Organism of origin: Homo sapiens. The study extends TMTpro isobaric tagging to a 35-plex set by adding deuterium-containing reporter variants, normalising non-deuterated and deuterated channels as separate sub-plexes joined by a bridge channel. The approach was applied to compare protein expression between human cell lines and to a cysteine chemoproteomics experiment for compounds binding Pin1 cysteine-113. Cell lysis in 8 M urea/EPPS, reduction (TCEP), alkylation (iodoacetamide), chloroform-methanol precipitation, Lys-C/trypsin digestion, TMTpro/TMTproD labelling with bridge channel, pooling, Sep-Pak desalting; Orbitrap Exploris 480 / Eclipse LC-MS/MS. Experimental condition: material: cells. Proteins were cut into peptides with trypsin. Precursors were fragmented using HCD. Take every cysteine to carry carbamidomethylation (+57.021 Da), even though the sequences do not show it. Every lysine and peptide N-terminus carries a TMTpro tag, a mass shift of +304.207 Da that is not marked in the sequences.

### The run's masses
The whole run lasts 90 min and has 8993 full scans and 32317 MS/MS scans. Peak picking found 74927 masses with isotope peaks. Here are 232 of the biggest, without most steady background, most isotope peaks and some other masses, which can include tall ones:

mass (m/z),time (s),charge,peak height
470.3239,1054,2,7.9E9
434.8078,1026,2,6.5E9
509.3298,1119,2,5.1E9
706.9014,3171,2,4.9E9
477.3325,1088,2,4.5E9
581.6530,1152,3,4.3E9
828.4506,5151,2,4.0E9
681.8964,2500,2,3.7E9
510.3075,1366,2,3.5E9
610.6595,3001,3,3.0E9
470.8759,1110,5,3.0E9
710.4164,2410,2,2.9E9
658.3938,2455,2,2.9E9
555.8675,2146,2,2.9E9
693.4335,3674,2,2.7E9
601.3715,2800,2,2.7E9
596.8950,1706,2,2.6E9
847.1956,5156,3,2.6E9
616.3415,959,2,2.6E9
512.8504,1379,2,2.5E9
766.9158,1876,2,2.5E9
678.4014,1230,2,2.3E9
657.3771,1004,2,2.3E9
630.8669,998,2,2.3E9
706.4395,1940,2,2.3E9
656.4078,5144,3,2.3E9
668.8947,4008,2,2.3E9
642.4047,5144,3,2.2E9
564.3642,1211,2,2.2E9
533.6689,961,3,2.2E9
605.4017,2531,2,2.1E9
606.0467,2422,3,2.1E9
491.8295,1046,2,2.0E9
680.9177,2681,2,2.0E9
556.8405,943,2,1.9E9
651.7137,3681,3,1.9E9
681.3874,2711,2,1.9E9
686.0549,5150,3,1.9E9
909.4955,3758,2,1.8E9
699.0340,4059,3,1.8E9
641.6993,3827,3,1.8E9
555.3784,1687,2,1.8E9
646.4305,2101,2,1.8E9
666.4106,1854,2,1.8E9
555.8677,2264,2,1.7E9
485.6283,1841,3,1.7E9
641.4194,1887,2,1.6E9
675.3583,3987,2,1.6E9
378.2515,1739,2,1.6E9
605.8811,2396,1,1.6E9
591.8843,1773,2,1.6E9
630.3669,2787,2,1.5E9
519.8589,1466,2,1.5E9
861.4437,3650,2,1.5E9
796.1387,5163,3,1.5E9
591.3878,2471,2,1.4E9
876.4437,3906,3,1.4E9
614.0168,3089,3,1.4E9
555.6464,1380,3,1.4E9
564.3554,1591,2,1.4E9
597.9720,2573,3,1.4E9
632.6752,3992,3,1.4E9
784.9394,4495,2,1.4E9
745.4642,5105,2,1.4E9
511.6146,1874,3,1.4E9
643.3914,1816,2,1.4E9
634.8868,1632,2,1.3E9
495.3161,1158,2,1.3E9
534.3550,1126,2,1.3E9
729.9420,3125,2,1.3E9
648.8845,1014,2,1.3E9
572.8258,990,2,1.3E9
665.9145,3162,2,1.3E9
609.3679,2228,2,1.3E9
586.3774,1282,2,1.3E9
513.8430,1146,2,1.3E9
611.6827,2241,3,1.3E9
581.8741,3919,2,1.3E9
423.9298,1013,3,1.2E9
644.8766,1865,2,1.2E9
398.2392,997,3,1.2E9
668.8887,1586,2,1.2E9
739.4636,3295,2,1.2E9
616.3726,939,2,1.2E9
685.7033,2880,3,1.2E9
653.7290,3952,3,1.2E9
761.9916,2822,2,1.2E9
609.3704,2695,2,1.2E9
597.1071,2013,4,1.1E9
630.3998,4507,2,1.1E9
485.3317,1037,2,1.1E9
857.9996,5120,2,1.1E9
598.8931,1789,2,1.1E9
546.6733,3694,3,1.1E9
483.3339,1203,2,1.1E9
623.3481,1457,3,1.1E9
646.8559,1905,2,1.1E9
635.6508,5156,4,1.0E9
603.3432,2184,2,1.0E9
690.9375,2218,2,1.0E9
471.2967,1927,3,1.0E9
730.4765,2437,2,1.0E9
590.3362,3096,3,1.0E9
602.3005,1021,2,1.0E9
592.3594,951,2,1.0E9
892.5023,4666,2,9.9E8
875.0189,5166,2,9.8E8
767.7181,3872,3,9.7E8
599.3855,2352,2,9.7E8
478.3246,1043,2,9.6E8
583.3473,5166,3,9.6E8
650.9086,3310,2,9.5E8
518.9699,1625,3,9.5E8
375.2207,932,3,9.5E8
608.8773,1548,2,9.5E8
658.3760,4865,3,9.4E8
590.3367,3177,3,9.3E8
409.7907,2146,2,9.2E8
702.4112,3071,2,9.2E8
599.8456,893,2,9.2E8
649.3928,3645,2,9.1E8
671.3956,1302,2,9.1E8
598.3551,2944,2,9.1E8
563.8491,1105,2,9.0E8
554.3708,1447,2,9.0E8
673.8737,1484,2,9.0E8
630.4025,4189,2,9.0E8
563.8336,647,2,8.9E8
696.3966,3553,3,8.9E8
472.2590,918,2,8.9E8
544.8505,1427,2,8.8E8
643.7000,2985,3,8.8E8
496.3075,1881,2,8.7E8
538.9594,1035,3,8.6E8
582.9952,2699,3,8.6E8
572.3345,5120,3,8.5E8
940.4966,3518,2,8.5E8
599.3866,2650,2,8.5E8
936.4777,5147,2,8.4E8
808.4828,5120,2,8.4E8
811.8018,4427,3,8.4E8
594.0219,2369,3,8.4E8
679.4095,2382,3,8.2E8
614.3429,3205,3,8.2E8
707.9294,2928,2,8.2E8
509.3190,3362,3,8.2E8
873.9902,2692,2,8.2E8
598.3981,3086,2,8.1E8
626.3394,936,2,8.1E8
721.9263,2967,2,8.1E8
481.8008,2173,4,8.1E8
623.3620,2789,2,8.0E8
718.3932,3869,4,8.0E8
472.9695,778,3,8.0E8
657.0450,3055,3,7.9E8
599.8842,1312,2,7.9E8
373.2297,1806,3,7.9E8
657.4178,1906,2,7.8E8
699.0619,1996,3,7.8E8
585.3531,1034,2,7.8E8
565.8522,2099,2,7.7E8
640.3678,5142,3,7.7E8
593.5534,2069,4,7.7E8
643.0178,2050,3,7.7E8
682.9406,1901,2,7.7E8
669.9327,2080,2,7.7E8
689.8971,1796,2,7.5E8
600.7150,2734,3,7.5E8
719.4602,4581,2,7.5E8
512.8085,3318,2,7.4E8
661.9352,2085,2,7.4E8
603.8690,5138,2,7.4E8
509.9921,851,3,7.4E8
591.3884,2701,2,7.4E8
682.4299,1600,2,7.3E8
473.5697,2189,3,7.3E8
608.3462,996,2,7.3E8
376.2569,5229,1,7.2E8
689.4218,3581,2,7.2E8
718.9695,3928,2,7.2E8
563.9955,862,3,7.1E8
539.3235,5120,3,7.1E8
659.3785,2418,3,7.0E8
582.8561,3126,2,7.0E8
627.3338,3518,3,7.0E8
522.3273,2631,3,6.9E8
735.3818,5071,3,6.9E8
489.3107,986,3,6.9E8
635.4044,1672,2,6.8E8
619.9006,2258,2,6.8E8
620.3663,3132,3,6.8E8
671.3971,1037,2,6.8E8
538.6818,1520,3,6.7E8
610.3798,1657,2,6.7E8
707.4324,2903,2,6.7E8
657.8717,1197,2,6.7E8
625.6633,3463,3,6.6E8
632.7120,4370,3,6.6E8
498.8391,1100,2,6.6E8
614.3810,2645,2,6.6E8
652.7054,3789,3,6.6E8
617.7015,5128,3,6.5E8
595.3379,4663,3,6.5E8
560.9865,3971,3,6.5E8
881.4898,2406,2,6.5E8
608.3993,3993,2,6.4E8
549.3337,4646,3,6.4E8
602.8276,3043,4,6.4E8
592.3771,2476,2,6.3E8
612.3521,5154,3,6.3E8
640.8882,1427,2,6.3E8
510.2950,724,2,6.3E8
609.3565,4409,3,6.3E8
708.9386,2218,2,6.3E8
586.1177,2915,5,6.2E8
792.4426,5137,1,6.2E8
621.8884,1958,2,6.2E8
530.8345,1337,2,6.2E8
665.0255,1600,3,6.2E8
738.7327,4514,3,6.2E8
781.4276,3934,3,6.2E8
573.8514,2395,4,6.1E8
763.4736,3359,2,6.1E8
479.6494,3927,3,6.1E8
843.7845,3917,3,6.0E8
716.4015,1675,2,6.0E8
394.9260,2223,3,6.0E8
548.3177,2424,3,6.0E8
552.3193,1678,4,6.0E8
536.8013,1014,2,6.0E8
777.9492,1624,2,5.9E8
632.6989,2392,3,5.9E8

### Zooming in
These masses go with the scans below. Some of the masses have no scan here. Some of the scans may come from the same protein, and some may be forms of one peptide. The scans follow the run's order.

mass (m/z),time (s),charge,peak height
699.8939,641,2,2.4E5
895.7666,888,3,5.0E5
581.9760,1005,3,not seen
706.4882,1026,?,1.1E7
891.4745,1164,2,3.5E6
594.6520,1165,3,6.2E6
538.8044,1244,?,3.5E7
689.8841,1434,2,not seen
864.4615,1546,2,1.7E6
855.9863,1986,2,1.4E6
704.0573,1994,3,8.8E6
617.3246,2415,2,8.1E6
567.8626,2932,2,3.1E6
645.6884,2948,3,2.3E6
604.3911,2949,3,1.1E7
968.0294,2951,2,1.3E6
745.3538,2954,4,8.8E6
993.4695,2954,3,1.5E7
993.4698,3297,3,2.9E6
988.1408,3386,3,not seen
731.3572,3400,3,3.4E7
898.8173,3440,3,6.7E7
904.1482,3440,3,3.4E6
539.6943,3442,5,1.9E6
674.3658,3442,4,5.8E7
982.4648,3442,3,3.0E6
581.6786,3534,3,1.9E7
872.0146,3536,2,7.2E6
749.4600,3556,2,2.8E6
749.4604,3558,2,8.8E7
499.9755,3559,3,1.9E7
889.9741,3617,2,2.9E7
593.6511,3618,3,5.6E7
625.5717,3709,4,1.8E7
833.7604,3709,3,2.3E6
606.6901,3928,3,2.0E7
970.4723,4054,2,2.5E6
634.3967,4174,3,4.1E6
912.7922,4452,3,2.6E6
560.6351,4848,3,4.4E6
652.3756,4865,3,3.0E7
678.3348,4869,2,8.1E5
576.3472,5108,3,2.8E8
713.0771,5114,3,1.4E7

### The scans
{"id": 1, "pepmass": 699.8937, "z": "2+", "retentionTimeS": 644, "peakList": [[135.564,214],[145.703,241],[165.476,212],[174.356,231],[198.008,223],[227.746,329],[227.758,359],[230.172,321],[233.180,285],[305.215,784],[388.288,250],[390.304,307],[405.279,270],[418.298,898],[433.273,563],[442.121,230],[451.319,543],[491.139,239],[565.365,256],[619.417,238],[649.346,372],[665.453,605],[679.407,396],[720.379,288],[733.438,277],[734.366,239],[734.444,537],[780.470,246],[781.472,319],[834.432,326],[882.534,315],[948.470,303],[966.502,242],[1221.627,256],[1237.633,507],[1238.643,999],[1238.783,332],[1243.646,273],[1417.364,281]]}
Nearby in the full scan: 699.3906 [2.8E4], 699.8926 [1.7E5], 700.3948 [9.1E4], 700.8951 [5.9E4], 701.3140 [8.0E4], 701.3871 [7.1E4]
Ions assigned:
- 451.319: y1
- 565.365: y2
- 679.407: y3
- 966.502: y6
- 433.273: b1
- 649.346: b3
- 720.379: b4
- 834.432: b5
- 948.470: b6
- 405.279: a1
- 305.215: whole tag
Peptide matches:
- QSEANNK (98%)
Protein: Nucleotide sugar transporter SLC35D1 (SLC35D1, Q9NTN3)

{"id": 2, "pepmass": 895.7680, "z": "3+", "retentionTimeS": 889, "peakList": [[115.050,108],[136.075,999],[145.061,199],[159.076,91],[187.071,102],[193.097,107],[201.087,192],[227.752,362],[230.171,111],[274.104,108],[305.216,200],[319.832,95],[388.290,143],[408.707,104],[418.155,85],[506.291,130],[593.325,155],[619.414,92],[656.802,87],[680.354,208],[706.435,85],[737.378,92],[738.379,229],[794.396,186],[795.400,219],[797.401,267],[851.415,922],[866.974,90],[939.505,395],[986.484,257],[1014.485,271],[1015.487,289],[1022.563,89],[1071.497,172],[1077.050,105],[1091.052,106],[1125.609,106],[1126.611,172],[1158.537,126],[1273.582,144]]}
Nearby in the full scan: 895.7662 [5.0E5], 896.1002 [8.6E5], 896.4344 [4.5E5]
Ions assigned:
- 939.505: y7
- 1125.609: y9
- 506.291: b3
- 593.325: b4
- 680.354: b5
- 737.378: b6
- 794.396: b7
- 851.415: b8
- 1014.485: b9
- 1071.497: b10
- 1158.537: b11
- 201.087: y2-H2O
- 986.484: a9
- 115.050: int GG
- 145.061: int GS
- 159.076: int GE-CO
- 187.071: int GE
- 274.104: int SGE
- 619.414: int SVK
- 136.075: immonium Y
- 305.216: whole tag
- 1015.487: b9 isotope
Peptide matches:
- GGSSSGGGYGSGGGGSSSVKGSSGEA (90%)
Protein: Keratin, type II cytoskeletal 2 epidermal (KRT2, P35908) (or a close relative), a common contaminant

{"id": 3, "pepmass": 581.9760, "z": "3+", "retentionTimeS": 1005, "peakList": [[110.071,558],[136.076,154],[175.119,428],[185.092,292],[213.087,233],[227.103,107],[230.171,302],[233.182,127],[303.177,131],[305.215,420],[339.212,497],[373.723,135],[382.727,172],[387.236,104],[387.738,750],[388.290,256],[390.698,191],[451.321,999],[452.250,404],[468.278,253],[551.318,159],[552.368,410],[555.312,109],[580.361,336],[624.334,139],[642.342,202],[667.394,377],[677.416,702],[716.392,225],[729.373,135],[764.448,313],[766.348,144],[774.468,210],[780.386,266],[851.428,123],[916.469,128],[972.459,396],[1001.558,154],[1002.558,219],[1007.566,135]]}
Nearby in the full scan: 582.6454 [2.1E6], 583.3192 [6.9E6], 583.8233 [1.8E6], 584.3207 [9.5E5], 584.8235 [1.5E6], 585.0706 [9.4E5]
Ions assigned:
- 451.321: y1
- 552.368: y2
- 667.394: y3
- 764.448: y4
- 382.727: y4++
- 452.250: b1
- 551.318: b2
- 780.386: b4
- 851.428: b5
- 373.723: y4-H2O++
- 716.392: b4-CH4SO
- 916.469: b6-CH4SO
- 305.215: whole tag
Peptide matches:
- M(+15.99)VNDAEPDTK (99%)
Protein: ATP-dependent RNA helicase DDX18 (DDX18, Q9NVP1)

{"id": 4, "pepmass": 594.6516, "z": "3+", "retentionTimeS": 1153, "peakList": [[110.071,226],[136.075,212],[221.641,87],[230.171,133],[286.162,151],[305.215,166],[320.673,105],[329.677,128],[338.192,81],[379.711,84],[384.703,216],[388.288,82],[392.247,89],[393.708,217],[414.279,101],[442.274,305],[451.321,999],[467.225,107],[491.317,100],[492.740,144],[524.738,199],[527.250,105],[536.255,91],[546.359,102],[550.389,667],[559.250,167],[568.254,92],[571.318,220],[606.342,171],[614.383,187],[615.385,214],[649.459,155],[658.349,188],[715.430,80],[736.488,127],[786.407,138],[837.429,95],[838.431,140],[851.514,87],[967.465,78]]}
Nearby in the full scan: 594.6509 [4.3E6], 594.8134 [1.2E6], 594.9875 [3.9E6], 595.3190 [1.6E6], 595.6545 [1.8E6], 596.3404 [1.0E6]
Ions assigned:
- 451.321: y1
- 614.383: y2
- 715.430: y3
- 392.247: b1
- 491.317: b2
- 606.342: b3
- 837.429: b6
- 136.075: immonium Y
- 305.215: whole tag
Peptide matches:
- SVDSSGETTYK (99%)
Protein: Phosphatidylinositol 4-phosphate 5-kinase type-1 alpha (PIP5K1A, Q99755)

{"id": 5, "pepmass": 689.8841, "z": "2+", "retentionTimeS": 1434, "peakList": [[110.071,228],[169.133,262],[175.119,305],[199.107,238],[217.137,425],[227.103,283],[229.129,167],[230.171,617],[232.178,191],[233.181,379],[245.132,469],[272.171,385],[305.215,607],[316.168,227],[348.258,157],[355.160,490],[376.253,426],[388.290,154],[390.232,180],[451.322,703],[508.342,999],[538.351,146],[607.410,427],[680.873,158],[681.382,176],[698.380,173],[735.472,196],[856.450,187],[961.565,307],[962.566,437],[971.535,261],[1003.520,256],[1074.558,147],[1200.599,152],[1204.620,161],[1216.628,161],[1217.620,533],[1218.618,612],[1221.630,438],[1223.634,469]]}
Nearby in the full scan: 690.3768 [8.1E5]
Ions assigned:
- 451.322: y1
- 538.351: y2
- 698.380: y3
- 856.450: y5
- 1003.520: y6
- 376.253: b1
- 681.382: b4
- 348.258: a1
- 680.873: precursor-H2O++
- 305.215: whole tag
Peptide matches:
- AFGTCSK (99%)
Protein: WD repeat-containing protein 35 (WDR35, Q9P2L0)

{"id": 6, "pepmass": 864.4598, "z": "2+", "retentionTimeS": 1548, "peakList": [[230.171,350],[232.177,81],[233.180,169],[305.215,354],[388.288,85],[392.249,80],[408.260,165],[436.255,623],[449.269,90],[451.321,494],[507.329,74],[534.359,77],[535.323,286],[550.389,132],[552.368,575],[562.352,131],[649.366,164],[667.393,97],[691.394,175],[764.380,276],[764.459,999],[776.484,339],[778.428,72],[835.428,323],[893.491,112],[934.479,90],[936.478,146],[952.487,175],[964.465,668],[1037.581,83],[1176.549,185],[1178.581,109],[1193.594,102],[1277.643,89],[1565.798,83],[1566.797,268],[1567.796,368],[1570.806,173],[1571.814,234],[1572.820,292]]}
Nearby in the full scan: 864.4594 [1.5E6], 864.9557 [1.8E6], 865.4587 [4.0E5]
Compared with scan 3, this peptide measures about 16.00 Da lighter. The peaks in common include that scan's y1, y2 and y3. Moved by the same mass: scan 3's b1 to 436.255, b2 to 535.323, b5 to 835.428.
Ions assigned:
- 451.321: y1
- 552.368: y2
- 667.393: y3
- 893.491: y5
- 1193.594: y8
- 436.255: b1
- 535.323: b2
- 649.366: b3
- 835.428: b5
- 964.465: b6
- 1176.549: b8
- 534.359: y2-H2O
- 408.260: a1
- 507.329: a2
- 936.478: a6
- 305.215: whole tag
Peptide matches:
- MVNDAEPDTK (99%)
Protein: ATP-dependent RNA helicase DDX18 (DDX18, Q9NVP1)

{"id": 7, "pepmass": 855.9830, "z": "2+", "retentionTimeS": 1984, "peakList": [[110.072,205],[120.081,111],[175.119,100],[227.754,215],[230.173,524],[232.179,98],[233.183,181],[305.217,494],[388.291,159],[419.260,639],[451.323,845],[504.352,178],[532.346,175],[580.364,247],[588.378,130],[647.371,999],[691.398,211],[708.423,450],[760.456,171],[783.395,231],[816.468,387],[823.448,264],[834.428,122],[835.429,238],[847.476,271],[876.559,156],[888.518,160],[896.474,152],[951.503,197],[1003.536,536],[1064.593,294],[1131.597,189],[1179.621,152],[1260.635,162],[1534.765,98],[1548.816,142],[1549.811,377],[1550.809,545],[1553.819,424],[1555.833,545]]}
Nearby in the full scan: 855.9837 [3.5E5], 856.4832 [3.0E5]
Ions assigned:
- 451.323: y1
- 580.364: y2
- 708.423: y3
- 823.448: y4
- 951.503: y5
- 1064.593: y6
- 1179.621: y7
- 419.260: b1
- 532.346: b2
- 647.371: b3
- 760.456: b4
- 888.518: b5
- 1003.536: b6
- 1131.597: b7
- 1260.635: b8
- 691.398: y3-NH3
- 504.352: a2
- 847.476: precursor-NH3++
- 305.217: whole tag
Peptide matches:
- NIDLQDQEK (99%)
Protein: Coiled-coil domain-containing protein 82 (CCDC82, Q8N4S0)

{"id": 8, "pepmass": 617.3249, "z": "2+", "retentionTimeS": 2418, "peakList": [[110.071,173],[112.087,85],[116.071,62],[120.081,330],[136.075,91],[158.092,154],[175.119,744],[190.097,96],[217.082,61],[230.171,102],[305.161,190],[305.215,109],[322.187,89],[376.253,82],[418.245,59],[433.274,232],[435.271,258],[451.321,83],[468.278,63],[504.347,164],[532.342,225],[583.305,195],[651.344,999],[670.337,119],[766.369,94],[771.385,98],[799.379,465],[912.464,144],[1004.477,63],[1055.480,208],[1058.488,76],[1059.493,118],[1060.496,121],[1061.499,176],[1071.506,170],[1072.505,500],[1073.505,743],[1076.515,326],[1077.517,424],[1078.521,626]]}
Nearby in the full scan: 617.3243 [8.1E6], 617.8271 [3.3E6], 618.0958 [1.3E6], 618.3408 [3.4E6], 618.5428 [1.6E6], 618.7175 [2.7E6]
Ions assigned:
- 175.119: y1
- 322.187: y2
- 435.271: y3
- 651.344: y5
- 766.369: y6
- 468.278: b1
- 583.305: b2
- 670.337: b3
- 799.379: b4
- 912.464: b5
- 158.092: y1-NH3
- 305.161: y2-NH3
- 418.245: y3-NH3
- 771.385: a4
- 217.082: int SE
- 112.087: immonium R-NH3
- 120.081: immonium F
- 136.075: immonium Y
- 305.215: whole tag
Peptide matches:
- YDSELFR (99%)
Protein: DNA replication licensing factor MCM2 (MCM2, P49736)

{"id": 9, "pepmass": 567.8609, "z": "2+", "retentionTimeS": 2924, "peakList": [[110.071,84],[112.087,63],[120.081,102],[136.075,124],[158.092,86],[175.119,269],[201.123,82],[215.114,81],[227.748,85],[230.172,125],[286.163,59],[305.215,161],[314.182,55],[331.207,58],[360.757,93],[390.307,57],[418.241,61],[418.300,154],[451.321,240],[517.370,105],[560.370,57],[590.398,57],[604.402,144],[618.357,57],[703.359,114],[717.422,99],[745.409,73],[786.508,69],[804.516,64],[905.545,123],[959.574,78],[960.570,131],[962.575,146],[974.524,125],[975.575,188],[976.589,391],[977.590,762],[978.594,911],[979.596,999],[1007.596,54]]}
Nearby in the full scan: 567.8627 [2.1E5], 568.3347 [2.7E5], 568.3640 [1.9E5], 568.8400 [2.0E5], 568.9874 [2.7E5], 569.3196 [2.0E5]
Ions assigned:
- 175.119: y1
- 331.207: y3
- 418.241: y4
- 618.357: y6
- 717.422: y7
- 418.300: b1
- 517.370: b2
- 604.402: b3
- 804.516: b5
- 158.092: y1-NH3
- 215.114: y2-NH3
- 314.182: y3-NH3
- 786.508: b5-H2O
- 390.307: a1
- 112.087: immonium R-NH3
- 305.215: whole tag
Peptide matches:
- LVSISVGR (99%)
Protein: Sushi domain-containing protein 5 (SUSD5, O60279)

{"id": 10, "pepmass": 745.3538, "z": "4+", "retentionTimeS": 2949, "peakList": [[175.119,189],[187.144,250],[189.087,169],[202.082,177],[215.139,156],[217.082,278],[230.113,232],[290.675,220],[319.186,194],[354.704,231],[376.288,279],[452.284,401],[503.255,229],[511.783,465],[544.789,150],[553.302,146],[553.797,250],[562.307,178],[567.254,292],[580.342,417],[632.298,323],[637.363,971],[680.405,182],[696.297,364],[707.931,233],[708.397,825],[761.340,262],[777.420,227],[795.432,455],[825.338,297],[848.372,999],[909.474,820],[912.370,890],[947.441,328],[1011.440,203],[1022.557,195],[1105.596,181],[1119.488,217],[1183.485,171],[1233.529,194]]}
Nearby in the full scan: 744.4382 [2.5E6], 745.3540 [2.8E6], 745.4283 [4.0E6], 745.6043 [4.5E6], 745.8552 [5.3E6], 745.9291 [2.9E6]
Ions assigned:
- 175.119: y1
- 567.254: y5
- 696.297: y6
- 825.338: y7
- 912.370: y8
- 1011.440: y9
- 1183.485: y11
- 452.284: b1
- 580.342: b2
- 637.363: b3
- 708.397: b4
- 795.432: b5
- 909.474: b6
- 1022.557: b7
- 503.255: y5-CH4SO
- 632.298: y6-CH4SO
- 761.340: y7-CH4SO
- 848.372: y8-CH4SO
- 947.441: y9-CH4SO
- 1119.488: y11-CH4SO
- 1233.529: y12-CH4SO
- 777.420: b5-H2O
- 1105.596: b8-H2O
- 680.405: a4
- 187.144: int LT-CO
- 189.087: int SE-CO
- 202.082: int SN
- 215.139: int LT
- 217.082: int SE
- 230.113: int TQ
Peptide matches:
- FQGASNLTLSETQNGDVSEETM(+15.99)GSR (99%)
Protein: ATP-dependent RNA helicase DDX18 (DDX18, Q9NVP1)

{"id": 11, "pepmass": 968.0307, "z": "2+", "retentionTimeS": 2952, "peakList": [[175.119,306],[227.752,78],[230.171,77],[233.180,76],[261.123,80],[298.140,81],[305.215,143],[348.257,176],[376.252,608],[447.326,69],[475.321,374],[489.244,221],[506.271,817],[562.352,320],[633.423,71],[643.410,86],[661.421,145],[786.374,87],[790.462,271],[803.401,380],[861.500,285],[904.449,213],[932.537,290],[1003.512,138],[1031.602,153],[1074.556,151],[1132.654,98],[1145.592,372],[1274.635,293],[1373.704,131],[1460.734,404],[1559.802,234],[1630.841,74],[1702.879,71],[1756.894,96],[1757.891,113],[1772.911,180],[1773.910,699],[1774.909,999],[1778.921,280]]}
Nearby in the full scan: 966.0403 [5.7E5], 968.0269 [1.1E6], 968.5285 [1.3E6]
Ions assigned:
- 175.119: y1
- 506.271: y4
- 803.401: y7
- 904.449: y8
- 1003.512: y9
- 1074.556: y10
- 1145.592: y11
- 1274.635: y12
- 1373.704: y13
- 1460.734: y14
- 1559.802: y15
- 376.252: b1
- 475.321: b2
- 562.352: b3
- 661.421: b4
- 790.462: b5
- 861.500: b6
- 932.537: b7
- 1031.602: b8
- 1132.654: b9
- 489.244: y4-NH3
- 786.374: y7-NH3
- 643.410: b4-H2O
- 348.257: a1
- 447.326: a2
- 633.423: a4
- 261.123: int PY
- 298.140: int PAE
- 305.215: whole tag
Peptide matches:
- AVSVEAAVTPAEPYAR (99%)
Protein: Transmembrane protein 132A (TMEM132A, Q24JP5)

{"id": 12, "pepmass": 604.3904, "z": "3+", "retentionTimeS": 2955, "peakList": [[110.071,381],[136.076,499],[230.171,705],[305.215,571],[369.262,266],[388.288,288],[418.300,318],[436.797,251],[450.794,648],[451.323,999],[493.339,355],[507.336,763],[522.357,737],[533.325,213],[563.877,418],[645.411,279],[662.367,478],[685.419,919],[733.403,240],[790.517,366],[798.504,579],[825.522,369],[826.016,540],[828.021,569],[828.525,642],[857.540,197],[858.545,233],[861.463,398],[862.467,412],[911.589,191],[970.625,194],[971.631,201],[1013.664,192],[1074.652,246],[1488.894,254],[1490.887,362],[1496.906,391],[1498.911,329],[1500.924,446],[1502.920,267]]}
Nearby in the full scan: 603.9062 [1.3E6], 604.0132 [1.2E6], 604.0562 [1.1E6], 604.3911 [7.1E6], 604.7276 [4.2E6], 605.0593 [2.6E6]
Ions assigned:
- 451.323: y1
- 522.357: y2
- 685.419: y3
- 798.504: y4
- 911.589: y5
- 1074.652: y6
- 369.262: b1++
- 450.794: b2++
- 1013.664: b3
- 507.336: b3++
- 563.877: b4++
- 645.411: b5++
- 136.076: immonium Y
- 305.215: whole tag
Peptide matches:
- KYIIYAK (99%)
Protein: DNA replication licensing factor MCM2 (MCM2, P49736)

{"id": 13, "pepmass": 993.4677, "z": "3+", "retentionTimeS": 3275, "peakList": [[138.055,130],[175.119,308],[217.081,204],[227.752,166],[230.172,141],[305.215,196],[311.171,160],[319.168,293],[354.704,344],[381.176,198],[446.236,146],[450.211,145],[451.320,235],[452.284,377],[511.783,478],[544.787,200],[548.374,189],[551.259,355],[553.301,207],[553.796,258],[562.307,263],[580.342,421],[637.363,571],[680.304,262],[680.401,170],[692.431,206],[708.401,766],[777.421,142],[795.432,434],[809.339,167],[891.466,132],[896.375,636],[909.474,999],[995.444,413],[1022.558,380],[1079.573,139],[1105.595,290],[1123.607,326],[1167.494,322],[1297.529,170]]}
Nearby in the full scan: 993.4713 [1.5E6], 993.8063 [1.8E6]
Same neutral mass as scan 10, at another charge, but 5 min later. Recurring here: that scan's b1, b2, b3, b4, b5, b6, b7 and y1.
Ions assigned:
- 175.119: y1
- 319.168: y3
- 1297.529: y12
- 452.284: b1
- 580.342: b2
- 637.363: b3
- 708.401: b4
- 795.432: b5
- 909.474: b6
- 1022.558: b7
- 1123.607: b8
- 777.421: b5-H2O
- 891.466: b6-H2O
- 1105.595: b8-H2O
- 680.401: a4
- 217.081: int SE
- 305.215: whole tag
Peptide matches:
- FQGASNLTLSETQNGDVSEETM(+15.99)GSR (90%)
Protein: ATP-dependent RNA helicase DDX18 (DDX18, Q9NVP1)

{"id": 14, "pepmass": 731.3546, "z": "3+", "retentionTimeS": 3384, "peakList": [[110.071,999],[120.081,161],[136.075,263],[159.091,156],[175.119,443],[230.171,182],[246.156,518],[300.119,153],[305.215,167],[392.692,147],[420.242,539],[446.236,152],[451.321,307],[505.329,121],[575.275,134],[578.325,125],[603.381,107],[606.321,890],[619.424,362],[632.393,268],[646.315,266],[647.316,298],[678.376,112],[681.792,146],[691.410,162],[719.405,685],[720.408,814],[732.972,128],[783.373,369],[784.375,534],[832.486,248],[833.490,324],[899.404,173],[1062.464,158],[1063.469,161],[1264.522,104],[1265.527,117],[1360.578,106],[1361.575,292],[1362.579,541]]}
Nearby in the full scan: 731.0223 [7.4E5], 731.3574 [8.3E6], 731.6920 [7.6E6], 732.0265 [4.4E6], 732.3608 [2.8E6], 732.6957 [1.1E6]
Ions assigned:
- 175.119: y1
- 246.156: y2
- 446.236: y4
- 575.275: y5
- 646.315: y6
- 783.373: y7
- 1360.578: y12
- 420.242: b1
- 606.321: b2
- 719.405: b3
- 832.486: b4
- 578.325: a2
- 691.410: a3
- 300.119: int PSD
- 110.071: immonium H
- 136.075: immonium Y
- 159.091: immonium W
- 305.215: whole tag
Peptide matches:
- DWILPSDYDHAEAEAR (99%)
Protein: Calumenin (CALU, O43852)

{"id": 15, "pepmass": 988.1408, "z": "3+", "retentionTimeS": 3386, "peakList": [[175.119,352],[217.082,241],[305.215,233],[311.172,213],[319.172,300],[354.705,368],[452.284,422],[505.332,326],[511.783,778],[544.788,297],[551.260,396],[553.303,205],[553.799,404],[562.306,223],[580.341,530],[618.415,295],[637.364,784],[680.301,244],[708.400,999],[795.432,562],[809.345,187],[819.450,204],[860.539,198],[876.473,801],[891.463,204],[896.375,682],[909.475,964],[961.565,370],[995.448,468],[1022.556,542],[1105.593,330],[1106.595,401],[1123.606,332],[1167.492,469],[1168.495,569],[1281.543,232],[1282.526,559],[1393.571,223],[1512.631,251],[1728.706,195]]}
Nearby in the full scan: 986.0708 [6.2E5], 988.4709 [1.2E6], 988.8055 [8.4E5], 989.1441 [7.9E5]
Compared with scan 13, the neutral mass is about 15.98 Da lighter. Recurring here: that scan's b3, b4, b5, b6, b7, b8, y1 and y3. Moved by the same mass: scan 13's y12 to 1281.543.
Ions assigned:
- 175.119: y1
- 319.172: y3
- 551.260: y5
- 680.301: y6
- 809.345: y7
- 896.375: y8
- 995.448: y9
- 1167.492: y11
- 1281.543: y12
- 452.284: b1
- 580.341: b2
- 637.364: b3
- 708.400: b4
- 795.432: b5
- 909.475: b6
- 1022.556: b7
- 1123.606: b8
- 891.463: b6-H2O
- 1105.593: b8-H2O
- 217.082: int SE
- 305.215: whole tag
- 1106.595: b8-H2O isotope
- 1168.495: y11 isotope
Peptide matches:
- FQGASNLTLSETQNGDVSEETMGSR (99%)
Protein: ATP-dependent RNA helicase DDX18 (DDX18, Q9NVP1)

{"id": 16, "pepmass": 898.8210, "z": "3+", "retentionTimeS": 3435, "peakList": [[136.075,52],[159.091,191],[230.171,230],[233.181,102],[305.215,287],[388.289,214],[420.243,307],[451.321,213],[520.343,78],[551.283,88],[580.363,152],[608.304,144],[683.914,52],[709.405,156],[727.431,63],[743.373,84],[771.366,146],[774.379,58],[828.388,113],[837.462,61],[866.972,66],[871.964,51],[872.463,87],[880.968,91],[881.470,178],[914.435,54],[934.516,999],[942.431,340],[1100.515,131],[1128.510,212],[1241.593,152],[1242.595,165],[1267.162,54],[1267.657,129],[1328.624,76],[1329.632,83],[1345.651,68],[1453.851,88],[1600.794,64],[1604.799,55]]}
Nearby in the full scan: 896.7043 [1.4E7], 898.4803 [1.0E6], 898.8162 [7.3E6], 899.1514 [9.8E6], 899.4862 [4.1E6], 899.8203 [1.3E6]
Ions assigned:
- 451.321: y1
- 580.363: y2
- 709.405: y3
- 837.462: y4
- 934.516: y5
- 683.914: y6++
- 1453.851: y7
- 727.431: y7++
- 420.243: b1
- 551.283: b2
- 608.304: b3
- 771.366: b4
- 828.388: b5
- 942.431: b6
- 1128.510: b7
- 1241.593: b8
- 1328.624: b9
- 880.968: b10++
- 871.964: b10-H2O++
- 872.463: b10-NH3++
- 743.373: a4
- 914.435: a6
- 1100.515: a7
- 520.343: int SK
- 136.075: immonium Y
- 159.091: immonium W
- 305.215: whole tag
- 881.470: b10++ isotope
- 1242.595: b8 isotope
- 1329.632: b9 isotope
Peptide matches:
- DMGYGNWISKPQEEK (99%)
Protein: Double-stranded RNA-specific adenosine deaminase (ADAR, P55265)

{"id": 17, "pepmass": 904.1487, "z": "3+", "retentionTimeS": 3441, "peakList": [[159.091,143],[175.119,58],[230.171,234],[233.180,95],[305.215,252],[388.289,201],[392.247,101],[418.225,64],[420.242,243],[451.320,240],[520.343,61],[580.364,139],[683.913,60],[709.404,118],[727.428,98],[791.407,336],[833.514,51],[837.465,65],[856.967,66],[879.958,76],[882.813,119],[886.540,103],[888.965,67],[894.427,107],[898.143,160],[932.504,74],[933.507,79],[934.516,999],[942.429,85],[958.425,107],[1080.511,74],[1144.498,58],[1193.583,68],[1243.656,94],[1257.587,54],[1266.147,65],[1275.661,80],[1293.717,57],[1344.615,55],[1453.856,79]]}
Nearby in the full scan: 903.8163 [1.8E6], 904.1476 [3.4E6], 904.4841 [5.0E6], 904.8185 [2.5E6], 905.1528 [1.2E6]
Against scan 16, the neutral mass is about 15.98 Da heavier. The peaks in common include that scan's y1, y2, y3, y4, y5, y6++, y7 and y7++. Moved by the same mass, divided by the ion's charge: scan 16's b6 to 958.425, b7 to 1144.498, b8 to 1257.587, b9 to 1344.615, b10++ to 888.965.
Ions assigned:
- 451.320: y1
- 580.364: y2
- 709.404: y3
- 837.465: y4
- 934.516: y5
- 683.913: y6++
- 1453.856: y7
- 727.428: y7++
- 420.242: b1
- 958.425: b6
- 1144.498: b7
- 1257.587: b8
- 1344.615: b9
- 888.965: b10++
- 894.427: b6-CH4SO
- 1080.511: b7-CH4SO
- 1193.583: b8-CH4SO
- 879.958: b10-H2O++
- 392.247: a1
- 882.813: precursor-CH4SO+++
- 898.143: precursor-H2O+++
- 520.343: int SK
- 159.091: immonium W
- 305.215: whole tag
Peptide matches:
- DM(+15.99)GYGNWISKPQEEK (99%)
Protein: Double-stranded RNA-specific adenosine deaminase (ADAR, P55265)

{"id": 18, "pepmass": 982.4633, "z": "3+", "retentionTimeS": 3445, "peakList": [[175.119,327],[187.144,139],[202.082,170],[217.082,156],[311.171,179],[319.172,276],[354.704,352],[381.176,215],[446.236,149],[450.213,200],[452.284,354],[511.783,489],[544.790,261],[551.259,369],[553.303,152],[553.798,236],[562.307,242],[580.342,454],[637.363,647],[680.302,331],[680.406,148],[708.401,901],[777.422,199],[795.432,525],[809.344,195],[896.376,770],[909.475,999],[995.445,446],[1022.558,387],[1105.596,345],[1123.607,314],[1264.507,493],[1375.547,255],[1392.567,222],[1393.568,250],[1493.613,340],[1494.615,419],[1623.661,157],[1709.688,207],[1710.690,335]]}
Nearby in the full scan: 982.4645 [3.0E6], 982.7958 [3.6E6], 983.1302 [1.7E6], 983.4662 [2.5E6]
Relative to scan 15, the neutral mass is about 17.03 Da lighter. The peaks in common include scan 15's b8, y1, y3, y5, y6, y7, y8 and y9. Shifted by that mass: scan 15's y12 to 1264.507.
Ions assigned:
- 175.119: y1
- 319.172: y3
- 450.213: y4
- 551.259: y5
- 680.302: y6
- 809.344: y7
- 896.376: y8
- 995.445: y9
- 1264.507: y12
- 1392.567: y13
- 1493.613: y14
- 1709.688: y16
- 452.284: b1
- 580.342: b2
- 637.363: b3
- 708.401: b4
- 795.432: b5
- 909.475: b6
- 1022.558: b7
- 1123.607: b8
- 1375.547: y13-NH3
- 777.422: b5-H2O
- 1105.596: b8-H2O
- 680.406: a4
- 202.082: int SN
- 217.082: int SE
- 1393.568: y13 isotope
- 1494.615: y14 isotope
- 1710.690: y16 isotope
Peptide matches:
- FQGASNLTLSETQN(-17.03)GDVSEETMGSR (70%)
- something else (30%)
Protein: ATP-dependent RNA helicase DDX18 (DDX18, Q9NVP1), if the peptide is right

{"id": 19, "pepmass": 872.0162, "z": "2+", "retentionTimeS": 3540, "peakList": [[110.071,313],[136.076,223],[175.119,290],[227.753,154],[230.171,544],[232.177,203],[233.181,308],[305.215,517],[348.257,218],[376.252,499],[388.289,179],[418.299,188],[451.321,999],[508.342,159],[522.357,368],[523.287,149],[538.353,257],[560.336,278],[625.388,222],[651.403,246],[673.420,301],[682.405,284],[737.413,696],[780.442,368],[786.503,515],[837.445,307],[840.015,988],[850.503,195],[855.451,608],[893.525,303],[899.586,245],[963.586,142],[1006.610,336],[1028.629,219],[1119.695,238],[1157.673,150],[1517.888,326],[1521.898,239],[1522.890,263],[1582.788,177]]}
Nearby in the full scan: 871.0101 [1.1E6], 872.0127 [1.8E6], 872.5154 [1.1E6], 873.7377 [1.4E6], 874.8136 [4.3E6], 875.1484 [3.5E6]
Ions assigned:
- 451.321: y1
- 522.357: y2
- 651.403: y3
- 780.442: y4
- 893.525: y5
- 1006.610: y6
- 1119.695: y7
- 376.252: b1
- 523.287: b2
- 737.413: b4
- 850.503: b5
- 963.586: b6
- 560.336: b3-CH4SO
- 673.420: b4-CH4SO
- 786.503: b5-CH4SO
- 899.586: b6-CH4SO
- 1028.629: b7-CH4SO
- 1157.673: b8-CH4SO
- 348.257: a1
- 840.015: precursor-CH4SO++
- 305.215: whole tag
Peptide matches:
- AM(+15.99)TILLEEAK (99%)
Protein: Double-stranded RNA-specific adenosine deaminase (ADAR, P55265)

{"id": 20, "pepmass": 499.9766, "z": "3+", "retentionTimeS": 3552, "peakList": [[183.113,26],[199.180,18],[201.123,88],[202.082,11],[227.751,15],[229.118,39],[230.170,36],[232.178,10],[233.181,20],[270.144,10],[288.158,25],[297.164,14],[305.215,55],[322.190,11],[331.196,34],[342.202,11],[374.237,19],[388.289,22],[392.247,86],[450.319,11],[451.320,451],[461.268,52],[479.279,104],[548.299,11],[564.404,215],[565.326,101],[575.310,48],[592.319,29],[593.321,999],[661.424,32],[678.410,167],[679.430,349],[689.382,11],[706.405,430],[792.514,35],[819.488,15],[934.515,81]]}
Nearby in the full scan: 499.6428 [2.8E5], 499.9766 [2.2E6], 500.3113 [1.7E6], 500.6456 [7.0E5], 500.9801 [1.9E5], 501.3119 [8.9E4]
Ions assigned:
- 451.320: y1
- 564.404: y2
- 679.430: y3
- 792.514: y4
- 392.247: b1
- 479.279: b2
- 593.321: b3
- 706.405: b4
- 819.488: b5
- 934.515: b6
- 661.424: y3-H2O
- 461.268: b2-H2O
- 575.310: b3-H2O
- 689.382: b4-NH3
- 565.326: a3
- 678.410: a4
- 201.123: int LD-CO
- 202.082: int SN
- 229.118: int LD
- 342.202: int LLD
- 305.215: whole tag
Peptide matches:
- SSNLLDLK (99%)
Protein: Histone-arginine methyltransferase CARM1 (CARM1, Q86X55)

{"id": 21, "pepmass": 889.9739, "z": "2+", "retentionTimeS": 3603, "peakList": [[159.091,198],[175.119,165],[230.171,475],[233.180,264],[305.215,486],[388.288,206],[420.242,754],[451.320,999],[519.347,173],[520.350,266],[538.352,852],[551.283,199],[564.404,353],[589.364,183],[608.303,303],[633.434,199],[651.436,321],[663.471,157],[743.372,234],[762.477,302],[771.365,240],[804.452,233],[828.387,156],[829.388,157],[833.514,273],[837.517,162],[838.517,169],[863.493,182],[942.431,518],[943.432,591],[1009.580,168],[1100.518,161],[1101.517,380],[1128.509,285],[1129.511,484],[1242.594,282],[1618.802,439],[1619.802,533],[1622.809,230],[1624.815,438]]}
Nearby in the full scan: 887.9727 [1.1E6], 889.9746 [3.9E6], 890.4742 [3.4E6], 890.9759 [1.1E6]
Relative to scan 16, this peptide measures about 915.51 Da lighter. Recurring here: that scan's b1, b2, b3, b4, b5, b6, b7 and y1. Shifted by that mass: scan 16's y7 to 538.352 (y2 here).
Ions assigned:
- 451.320: y1
- 538.352: y2
- 651.436: y3
- 837.517: y4
- 420.242: b1
- 551.283: b2
- 608.303: b3
- 771.365: b4
- 828.387: b5
- 942.431: b6
- 1128.509: b7
- 743.372: a4
- 1100.518: a7
- 159.091: immonium W
- 305.215: whole tag
- 829.388: b5 isotope
- 838.517: y4 isotope
- 943.432: b6 isotope
Peptide matches:
- DMGYGNWISK (99%)
Protein: Double-stranded RNA-specific adenosine deaminase (ADAR, P55265)

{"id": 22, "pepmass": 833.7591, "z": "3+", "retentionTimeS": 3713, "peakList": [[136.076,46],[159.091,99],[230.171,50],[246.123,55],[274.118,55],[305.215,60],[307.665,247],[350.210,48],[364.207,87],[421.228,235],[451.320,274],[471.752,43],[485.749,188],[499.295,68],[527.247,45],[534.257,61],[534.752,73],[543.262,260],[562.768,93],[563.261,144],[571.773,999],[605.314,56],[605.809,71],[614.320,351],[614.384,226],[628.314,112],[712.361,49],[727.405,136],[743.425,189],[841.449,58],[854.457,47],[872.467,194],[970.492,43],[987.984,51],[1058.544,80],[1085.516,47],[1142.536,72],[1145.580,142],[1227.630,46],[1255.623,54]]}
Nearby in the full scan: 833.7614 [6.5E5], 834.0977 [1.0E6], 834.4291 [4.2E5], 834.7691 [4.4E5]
Ions assigned:
- 451.320: y1
- 614.384: y2
- 743.425: y3
- 872.467: y4
- 1058.544: y5
- 1145.580: y6
- 499.295: b2
- 614.320: b3
- 307.665: b3++
- 727.405: b4
- 364.207: b4++
- 841.449: b5
- 421.228: b5++
- 970.492: b6
- 485.749: b6++
- 1085.516: b7
- 543.262: b7++
- 1142.536: b8
- 571.773: b8++
- 1255.623: b9
- 628.314: b9++
- 854.457: y4-H2O
- 1227.630: y7-NH3
- 534.257: b7-H2O++
- 534.752: b7-NH3++
- 562.768: b8-H2O++
- 563.261: b8-NH3++
- 712.361: b11-H2O++
- 246.123: int SW-CO
- 274.118: int SW
- 136.076: immonium Y
- 159.091: immonium W
- 305.215: whole tag
Peptide matches:
- GHDLNEDGLVSWEEYK (99%)
Protein: Calumenin (CALU, O43852)

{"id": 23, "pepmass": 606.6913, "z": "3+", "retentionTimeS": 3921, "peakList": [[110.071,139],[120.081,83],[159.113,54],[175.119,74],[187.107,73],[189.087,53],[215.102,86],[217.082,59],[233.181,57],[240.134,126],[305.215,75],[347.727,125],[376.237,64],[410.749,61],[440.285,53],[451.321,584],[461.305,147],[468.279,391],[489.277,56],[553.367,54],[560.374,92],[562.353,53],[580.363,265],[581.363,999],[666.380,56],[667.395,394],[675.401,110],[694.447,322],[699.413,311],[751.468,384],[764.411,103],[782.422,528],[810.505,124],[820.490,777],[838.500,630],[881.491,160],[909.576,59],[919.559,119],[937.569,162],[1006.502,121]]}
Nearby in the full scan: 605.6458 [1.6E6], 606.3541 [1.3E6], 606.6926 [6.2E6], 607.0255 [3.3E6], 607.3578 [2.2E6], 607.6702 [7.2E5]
Ions assigned:
- 451.321: y1
- 580.363: y2
- 667.395: y3
- 782.422: y4
- 881.491: y5
- 468.279: b1
- 581.363: b2
- 694.447: b3
- 751.468: b4
- 838.500: b5
- 937.569: b6
- 562.353: y2-H2O
- 764.411: y4-H2O
- 820.490: b5-H2O
- 919.559: b6-H2O
- 440.285: a1
- 553.367: a2
- 810.505: a5
- 909.576: a6
- 159.113: int SV-CO
- 187.107: int SV
- 189.087: int SE-CO
- 215.102: int VD
- 217.082: int SE
- 305.215: whole tag
Peptide matches:
- YILGSVVDSEK (99%)
Protein: Rho guanine nucleotide exchange factor 10 (ARHGEF10, O15013)

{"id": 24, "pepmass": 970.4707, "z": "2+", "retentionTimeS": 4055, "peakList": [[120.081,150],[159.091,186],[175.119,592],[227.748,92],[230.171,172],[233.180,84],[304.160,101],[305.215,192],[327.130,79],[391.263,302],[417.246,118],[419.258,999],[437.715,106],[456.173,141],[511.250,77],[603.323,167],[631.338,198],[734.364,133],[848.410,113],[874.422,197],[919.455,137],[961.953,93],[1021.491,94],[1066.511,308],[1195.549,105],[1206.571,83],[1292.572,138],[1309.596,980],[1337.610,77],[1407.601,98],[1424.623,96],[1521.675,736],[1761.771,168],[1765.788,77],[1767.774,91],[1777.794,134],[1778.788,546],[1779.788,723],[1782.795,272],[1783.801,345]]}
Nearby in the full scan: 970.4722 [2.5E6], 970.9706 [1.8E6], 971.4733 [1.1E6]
Ions assigned:
- 175.119: y1
- 304.160: y2
- 417.246: y3
- 603.323: y4
- 734.364: y5
- 848.410: y6
- 1066.511: y8
- 1195.549: y9
- 1309.596: y10
- 1424.623: y11
- 1521.675: y12
- 419.258: b1
- 631.338: b3
- 874.422: b5
- 1021.491: b6
- 1206.571: b8
- 1337.610: b9
- 1292.572: y10-NH3
- 1407.601: y11-NH3
- 391.263: a1
- 961.953: precursor-NH3++
- 327.130: int PDN
- 456.173: int PDNE
- 120.081: immonium F
- 159.091: immonium W
- 305.215: whole tag
Peptide matches:
- NPDNEFANMWIER (99%)
Protein: Dedicator of cytokinesis protein 1 (DOCK1, Q14185)

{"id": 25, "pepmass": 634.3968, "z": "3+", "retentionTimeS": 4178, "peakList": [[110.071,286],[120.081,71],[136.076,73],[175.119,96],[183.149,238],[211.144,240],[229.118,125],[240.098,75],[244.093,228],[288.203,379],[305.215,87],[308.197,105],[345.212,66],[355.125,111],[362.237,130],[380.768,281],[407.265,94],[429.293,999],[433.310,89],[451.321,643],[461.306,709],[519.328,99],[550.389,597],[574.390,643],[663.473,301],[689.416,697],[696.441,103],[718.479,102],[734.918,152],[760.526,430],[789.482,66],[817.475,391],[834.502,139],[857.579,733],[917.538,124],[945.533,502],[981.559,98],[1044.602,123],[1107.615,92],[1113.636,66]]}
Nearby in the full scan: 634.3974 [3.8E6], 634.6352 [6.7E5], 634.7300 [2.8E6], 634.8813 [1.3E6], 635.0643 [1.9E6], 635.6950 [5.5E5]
Ions assigned:
- 451.321: y1
- 550.389: y2
- 663.473: y3
- 760.526: y4
- 380.768: y4++
- 857.579: y5
- 429.293: y5++
- 362.237: b1
- 461.306: b2
- 574.390: b3
- 689.416: b4
- 817.475: b5
- 945.533: b6
- 1044.602: b7
- 433.310: a2
- 789.482: a5
- 917.538: a6
- 183.149: int PL-CO
- 211.144: int PL
- 229.118: int LD
- 244.093: int DQ
- 308.197: int PPL
- 407.265: int VPPL
- 305.215: whole tag
Peptide matches:
- GVLDQQVPPLVK (99%)
Protein: Hereditary hemochromatosis protein (HFE, Q30201)

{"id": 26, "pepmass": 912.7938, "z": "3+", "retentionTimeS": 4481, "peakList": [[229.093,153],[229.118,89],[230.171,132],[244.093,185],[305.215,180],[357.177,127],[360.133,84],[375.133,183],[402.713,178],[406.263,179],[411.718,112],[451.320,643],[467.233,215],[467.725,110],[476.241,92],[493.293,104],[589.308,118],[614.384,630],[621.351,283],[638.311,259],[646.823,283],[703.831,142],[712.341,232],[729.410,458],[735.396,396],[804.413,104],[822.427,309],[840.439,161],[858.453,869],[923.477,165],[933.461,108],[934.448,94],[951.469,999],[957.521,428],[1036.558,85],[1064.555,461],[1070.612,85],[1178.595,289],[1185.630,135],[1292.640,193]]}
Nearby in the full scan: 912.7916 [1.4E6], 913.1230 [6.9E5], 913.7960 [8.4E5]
Ions assigned:
- 451.320: y1
- 614.384: y2
- 729.410: y3
- 858.453: y4
- 957.521: y5
- 1070.612: y6
- 1185.630: y7
- 406.263: b1
- 493.293: b2
- 621.351: b3
- 735.396: b4
- 822.427: b5
- 951.469: b6
- 1064.555: b7
- 1178.595: b8
- 1292.640: b9
- 840.439: y4-H2O
- 804.413: b5-H2O
- 933.461: b6-H2O
- 934.448: b6-NH3
- 923.477: a6
- 1036.558: a7
- 229.093: int NN
- 229.118: int DL
- 244.093: int QD
- 357.177: int ELN
- 360.133: int NNM
- 375.133: int MQD
- 305.215: whole tag
Peptide matches:
- TSQNSELNNMQDLVEDYK (99%)
Protein: Keratin, type II cytoskeletal 2 epidermal (KRT2, P35908) (or a close relative), a common contaminant

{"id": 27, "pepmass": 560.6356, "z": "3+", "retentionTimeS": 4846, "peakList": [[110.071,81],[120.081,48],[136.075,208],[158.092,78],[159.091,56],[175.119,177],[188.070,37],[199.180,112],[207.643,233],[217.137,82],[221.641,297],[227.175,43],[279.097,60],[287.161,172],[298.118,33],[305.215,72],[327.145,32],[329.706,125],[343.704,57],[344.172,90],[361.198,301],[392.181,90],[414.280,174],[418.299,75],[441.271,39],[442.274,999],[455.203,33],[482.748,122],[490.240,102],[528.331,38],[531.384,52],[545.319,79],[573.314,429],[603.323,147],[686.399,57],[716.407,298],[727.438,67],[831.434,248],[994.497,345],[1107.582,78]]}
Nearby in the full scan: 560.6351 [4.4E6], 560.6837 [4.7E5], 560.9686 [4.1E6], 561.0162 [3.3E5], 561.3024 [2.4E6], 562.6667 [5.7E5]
Ions assigned:
- 175.119: y1
- 361.198: y2
- 490.240: y3
- 603.323: y4
- 716.407: y5
- 831.434: y6
- 994.497: y7
- 1107.582: y8
- 442.274: b1
- 221.641: b1++
- 573.314: b2
- 287.161: b2++
- 686.399: b3
- 343.704: b3++
- 482.748: b5++
- 158.092: y1-NH3
- 344.172: y2-NH3
- 414.280: a1
- 545.319: a2
- 199.180: int LI-CO
- 227.175: int LI
- 279.097: int YD
- 392.181: int IYD
- 110.071: immonium H
- 136.075: immonium Y
- 159.091: immonium W
- 305.215: whole tag
Peptide matches:
- HMIYDLIEWR (99%)
Protein: Dedicator of cytokinesis protein 1 (DOCK1, Q14185)

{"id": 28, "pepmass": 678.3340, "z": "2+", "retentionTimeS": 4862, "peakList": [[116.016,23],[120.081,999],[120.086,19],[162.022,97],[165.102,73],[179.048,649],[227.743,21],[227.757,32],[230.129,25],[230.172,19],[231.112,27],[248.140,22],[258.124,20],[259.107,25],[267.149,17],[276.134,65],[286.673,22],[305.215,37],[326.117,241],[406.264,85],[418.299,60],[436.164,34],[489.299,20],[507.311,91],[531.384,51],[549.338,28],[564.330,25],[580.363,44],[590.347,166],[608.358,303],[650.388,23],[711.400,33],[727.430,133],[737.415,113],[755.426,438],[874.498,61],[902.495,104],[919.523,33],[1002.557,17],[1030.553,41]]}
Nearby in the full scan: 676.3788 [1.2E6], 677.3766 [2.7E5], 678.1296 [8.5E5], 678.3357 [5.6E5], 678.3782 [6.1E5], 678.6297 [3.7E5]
Ions assigned:
- 179.048: y1
- 326.117: y2
- 406.264: b1
- 507.311: b2
- 608.358: b3
- 755.426: b4
- 902.495: b5
- 1030.553: b6
- 436.164: y3-H2O
- 489.299: b2-H2O
- 590.347: b3-H2O
- 737.415: b4-H2O
- 580.363: a3
- 727.430: a4
- 874.498: a5
- 1002.557: a6
- 248.140: int FQ-CO
- 276.134: int FQ
- 120.081: immonium F
- 305.215: whole tag
Peptide matches:
- TTTFFQFC (99%)
Protein: ATP-dependent RNA helicase DDX18 (DDX18, Q9NVP1)

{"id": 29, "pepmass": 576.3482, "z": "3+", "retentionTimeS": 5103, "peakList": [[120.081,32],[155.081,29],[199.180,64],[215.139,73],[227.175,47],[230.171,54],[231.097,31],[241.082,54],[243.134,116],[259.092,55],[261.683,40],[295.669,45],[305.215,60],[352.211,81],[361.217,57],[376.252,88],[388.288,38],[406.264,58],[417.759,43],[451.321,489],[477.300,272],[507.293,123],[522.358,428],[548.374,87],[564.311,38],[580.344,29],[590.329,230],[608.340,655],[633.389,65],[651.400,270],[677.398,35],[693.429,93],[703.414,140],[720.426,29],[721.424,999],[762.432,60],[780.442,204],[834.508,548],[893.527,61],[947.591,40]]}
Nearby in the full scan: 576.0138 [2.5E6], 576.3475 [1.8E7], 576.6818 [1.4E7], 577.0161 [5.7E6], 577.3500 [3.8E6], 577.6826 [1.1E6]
Relative to scan 19, this peptide measures about 16.00 Da lighter. Recurring here: that scan's b1, y1, y2, y3, y4 and y5. Moved by the same mass: that scan's b2 to 507.293, b4 to 721.424, b5 to 834.508, b6 to 947.591.
Ions assigned:
- 451.321: y1
- 522.358: y2
- 261.683: y2++
- 651.400: y3
- 780.442: y4
- 893.527: y5
- 376.252: b1
- 507.293: b2
- 608.340: b3
- 721.424: b4
- 834.508: b5
- 947.591: b6
- 633.389: y3-H2O
- 762.432: y4-H2O
- 590.329: b3-H2O
- 703.414: b4-H2O
- 580.344: a3
- 693.429: a4
- 199.180: int IL-CO
- 215.139: int TI
- 227.175: int IL
- 231.097: int EE-CO
- 241.082: int EE-H2O
- 243.134: int LE
- 259.092: int EE
- 305.215: whole tag
Peptide matches:
- AMTILLEEAK (99%)
Protein: Double-stranded RNA-specific adenosine deaminase (ADAR, P55265)

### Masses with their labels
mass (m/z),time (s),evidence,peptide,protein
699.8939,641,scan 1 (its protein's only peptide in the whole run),QSEANNK,SLC35D1 (rests on one peptide)
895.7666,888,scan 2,GGSSSGGGYGSGGGGSSSVKGSSGEA,"KRT2 (or a close relative), a contaminant"
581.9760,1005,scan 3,M(+15.99)VNDAEPDTK,DDX18
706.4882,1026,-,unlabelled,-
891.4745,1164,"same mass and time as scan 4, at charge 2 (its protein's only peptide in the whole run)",SVDSSGETTYK,PIP5K1A (rests on one peptide)
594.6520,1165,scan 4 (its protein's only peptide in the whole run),SVDSSGETTYK,PIP5K1A (rests on one peptide)
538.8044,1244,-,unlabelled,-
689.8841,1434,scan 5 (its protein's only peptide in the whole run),AFGTCSK,WDR35 (rests on one peptide)
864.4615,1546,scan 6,MVNDAEPDTK,DDX18
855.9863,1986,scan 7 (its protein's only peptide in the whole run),NIDLQDQEK,CCDC82 (rests on one peptide)
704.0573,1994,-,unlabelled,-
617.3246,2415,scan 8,YDSELFR,MCM2
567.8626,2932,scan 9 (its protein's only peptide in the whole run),LVSISVGR,SUSD5 (rests on one peptide)
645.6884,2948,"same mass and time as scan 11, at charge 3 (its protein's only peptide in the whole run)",AVSVEAAVTPAEPYAR,TMEM132A (rests on one peptide)
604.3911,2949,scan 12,KYIIYAK,MCM2
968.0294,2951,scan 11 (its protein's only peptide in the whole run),AVSVEAAVTPAEPYAR,TMEM132A (rests on one peptide)
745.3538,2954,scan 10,FQGASNLTLSETQNGDVSEETM(+15.99)GSR,DDX18
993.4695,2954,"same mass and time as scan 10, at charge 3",FQGASNLTLSETQNGDVSEETM(+15.99)GSR,DDX18
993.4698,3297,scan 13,FQGASNLTLSETQNGDVSEETM(+15.99)GSR,DDX18
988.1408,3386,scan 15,FQGASNLTLSETQNGDVSEETMGSR,DDX18
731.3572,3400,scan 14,DWILPSDYDHAEAEAR,CALU
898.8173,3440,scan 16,DMGYGNWISKPQEEK,ADAR
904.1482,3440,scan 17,DM(+15.99)GYGNWISKPQEEK,ADAR
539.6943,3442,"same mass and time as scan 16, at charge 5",DMGYGNWISKPQEEK,ADAR
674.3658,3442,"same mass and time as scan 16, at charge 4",DMGYGNWISKPQEEK,ADAR
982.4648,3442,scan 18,FQGASNLTLSETQN(-17.03)GDVSEETMGSR (uncertain),"DDX18, if the peptide is right"
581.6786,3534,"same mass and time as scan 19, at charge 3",AM(+15.99)TILLEEAK,ADAR
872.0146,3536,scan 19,AM(+15.99)TILLEEAK,ADAR
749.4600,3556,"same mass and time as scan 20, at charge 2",SSNLLDLK,CARM1
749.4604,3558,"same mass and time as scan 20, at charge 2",SSNLLDLK,CARM1
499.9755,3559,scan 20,SSNLLDLK,CARM1
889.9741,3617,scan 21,DMGYGNWISK,ADAR
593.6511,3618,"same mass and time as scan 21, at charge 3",DMGYGNWISK,ADAR
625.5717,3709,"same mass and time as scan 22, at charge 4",GHDLNEDGLVSWEEYK,CALU
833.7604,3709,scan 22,GHDLNEDGLVSWEEYK,CALU
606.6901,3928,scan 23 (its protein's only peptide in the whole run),YILGSVVDSEK,ARHGEF10 (rests on one peptide)
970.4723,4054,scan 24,NPDNEFANMWIER,DOCK1
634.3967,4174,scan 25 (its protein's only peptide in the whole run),GVLDQQVPPLVK,HFE (rests on one peptide)
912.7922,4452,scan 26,TSQNSELNNMQDLVEDYK,"KRT2 (or a close relative), a contaminant"
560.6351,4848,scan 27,HMIYDLIEWR,DOCK1
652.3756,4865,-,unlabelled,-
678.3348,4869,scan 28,TTTFFQFC,DDX18
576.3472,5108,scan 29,AMTILLEEAK,ADAR
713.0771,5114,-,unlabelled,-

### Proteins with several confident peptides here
- Scans 2 and 26: 2 peptides of Keratin, type II cytoskeletal 2 epidermal (KRT2, P35908), a common contaminant. These scans cover residues 248-265 and 604-629 of its 639 residues.
- Scans 3, 6, 10, 13, 15 and 28: 3 peptides of ATP-dependent RNA helicase DDX18 (DDX18, Q9NVP1). These scans cover residues 27-51, 117-126 and 465-472 of its 670 residues. Scan 18 may belong here too.
- Scans 8 and 12: 2 peptides of DNA replication licensing factor MCM2 (MCM2, P49736). These scans cover residues 722-728 and 881-887 of its 904 residues.
- Scans 14 and 22: 2 peptides of Calumenin (CALU, O43852). These scans cover residues 115-130 and 256-271 of its 315 residues.
- Scans 16, 17, 19, 21 and 29: 3 peptides of Double-stranded RNA-specific adenosine deaminase (ADAR, P55265). These scans cover residues 565-574 and 1205-1219 of its 1226 residues.
- Scans 24 and 27: 2 peptides of Dedicator of cytokinesis protein 1 (DOCK1, Q14185). These scans cover residues 120-129 and 1449-1461 of its 1865 residues.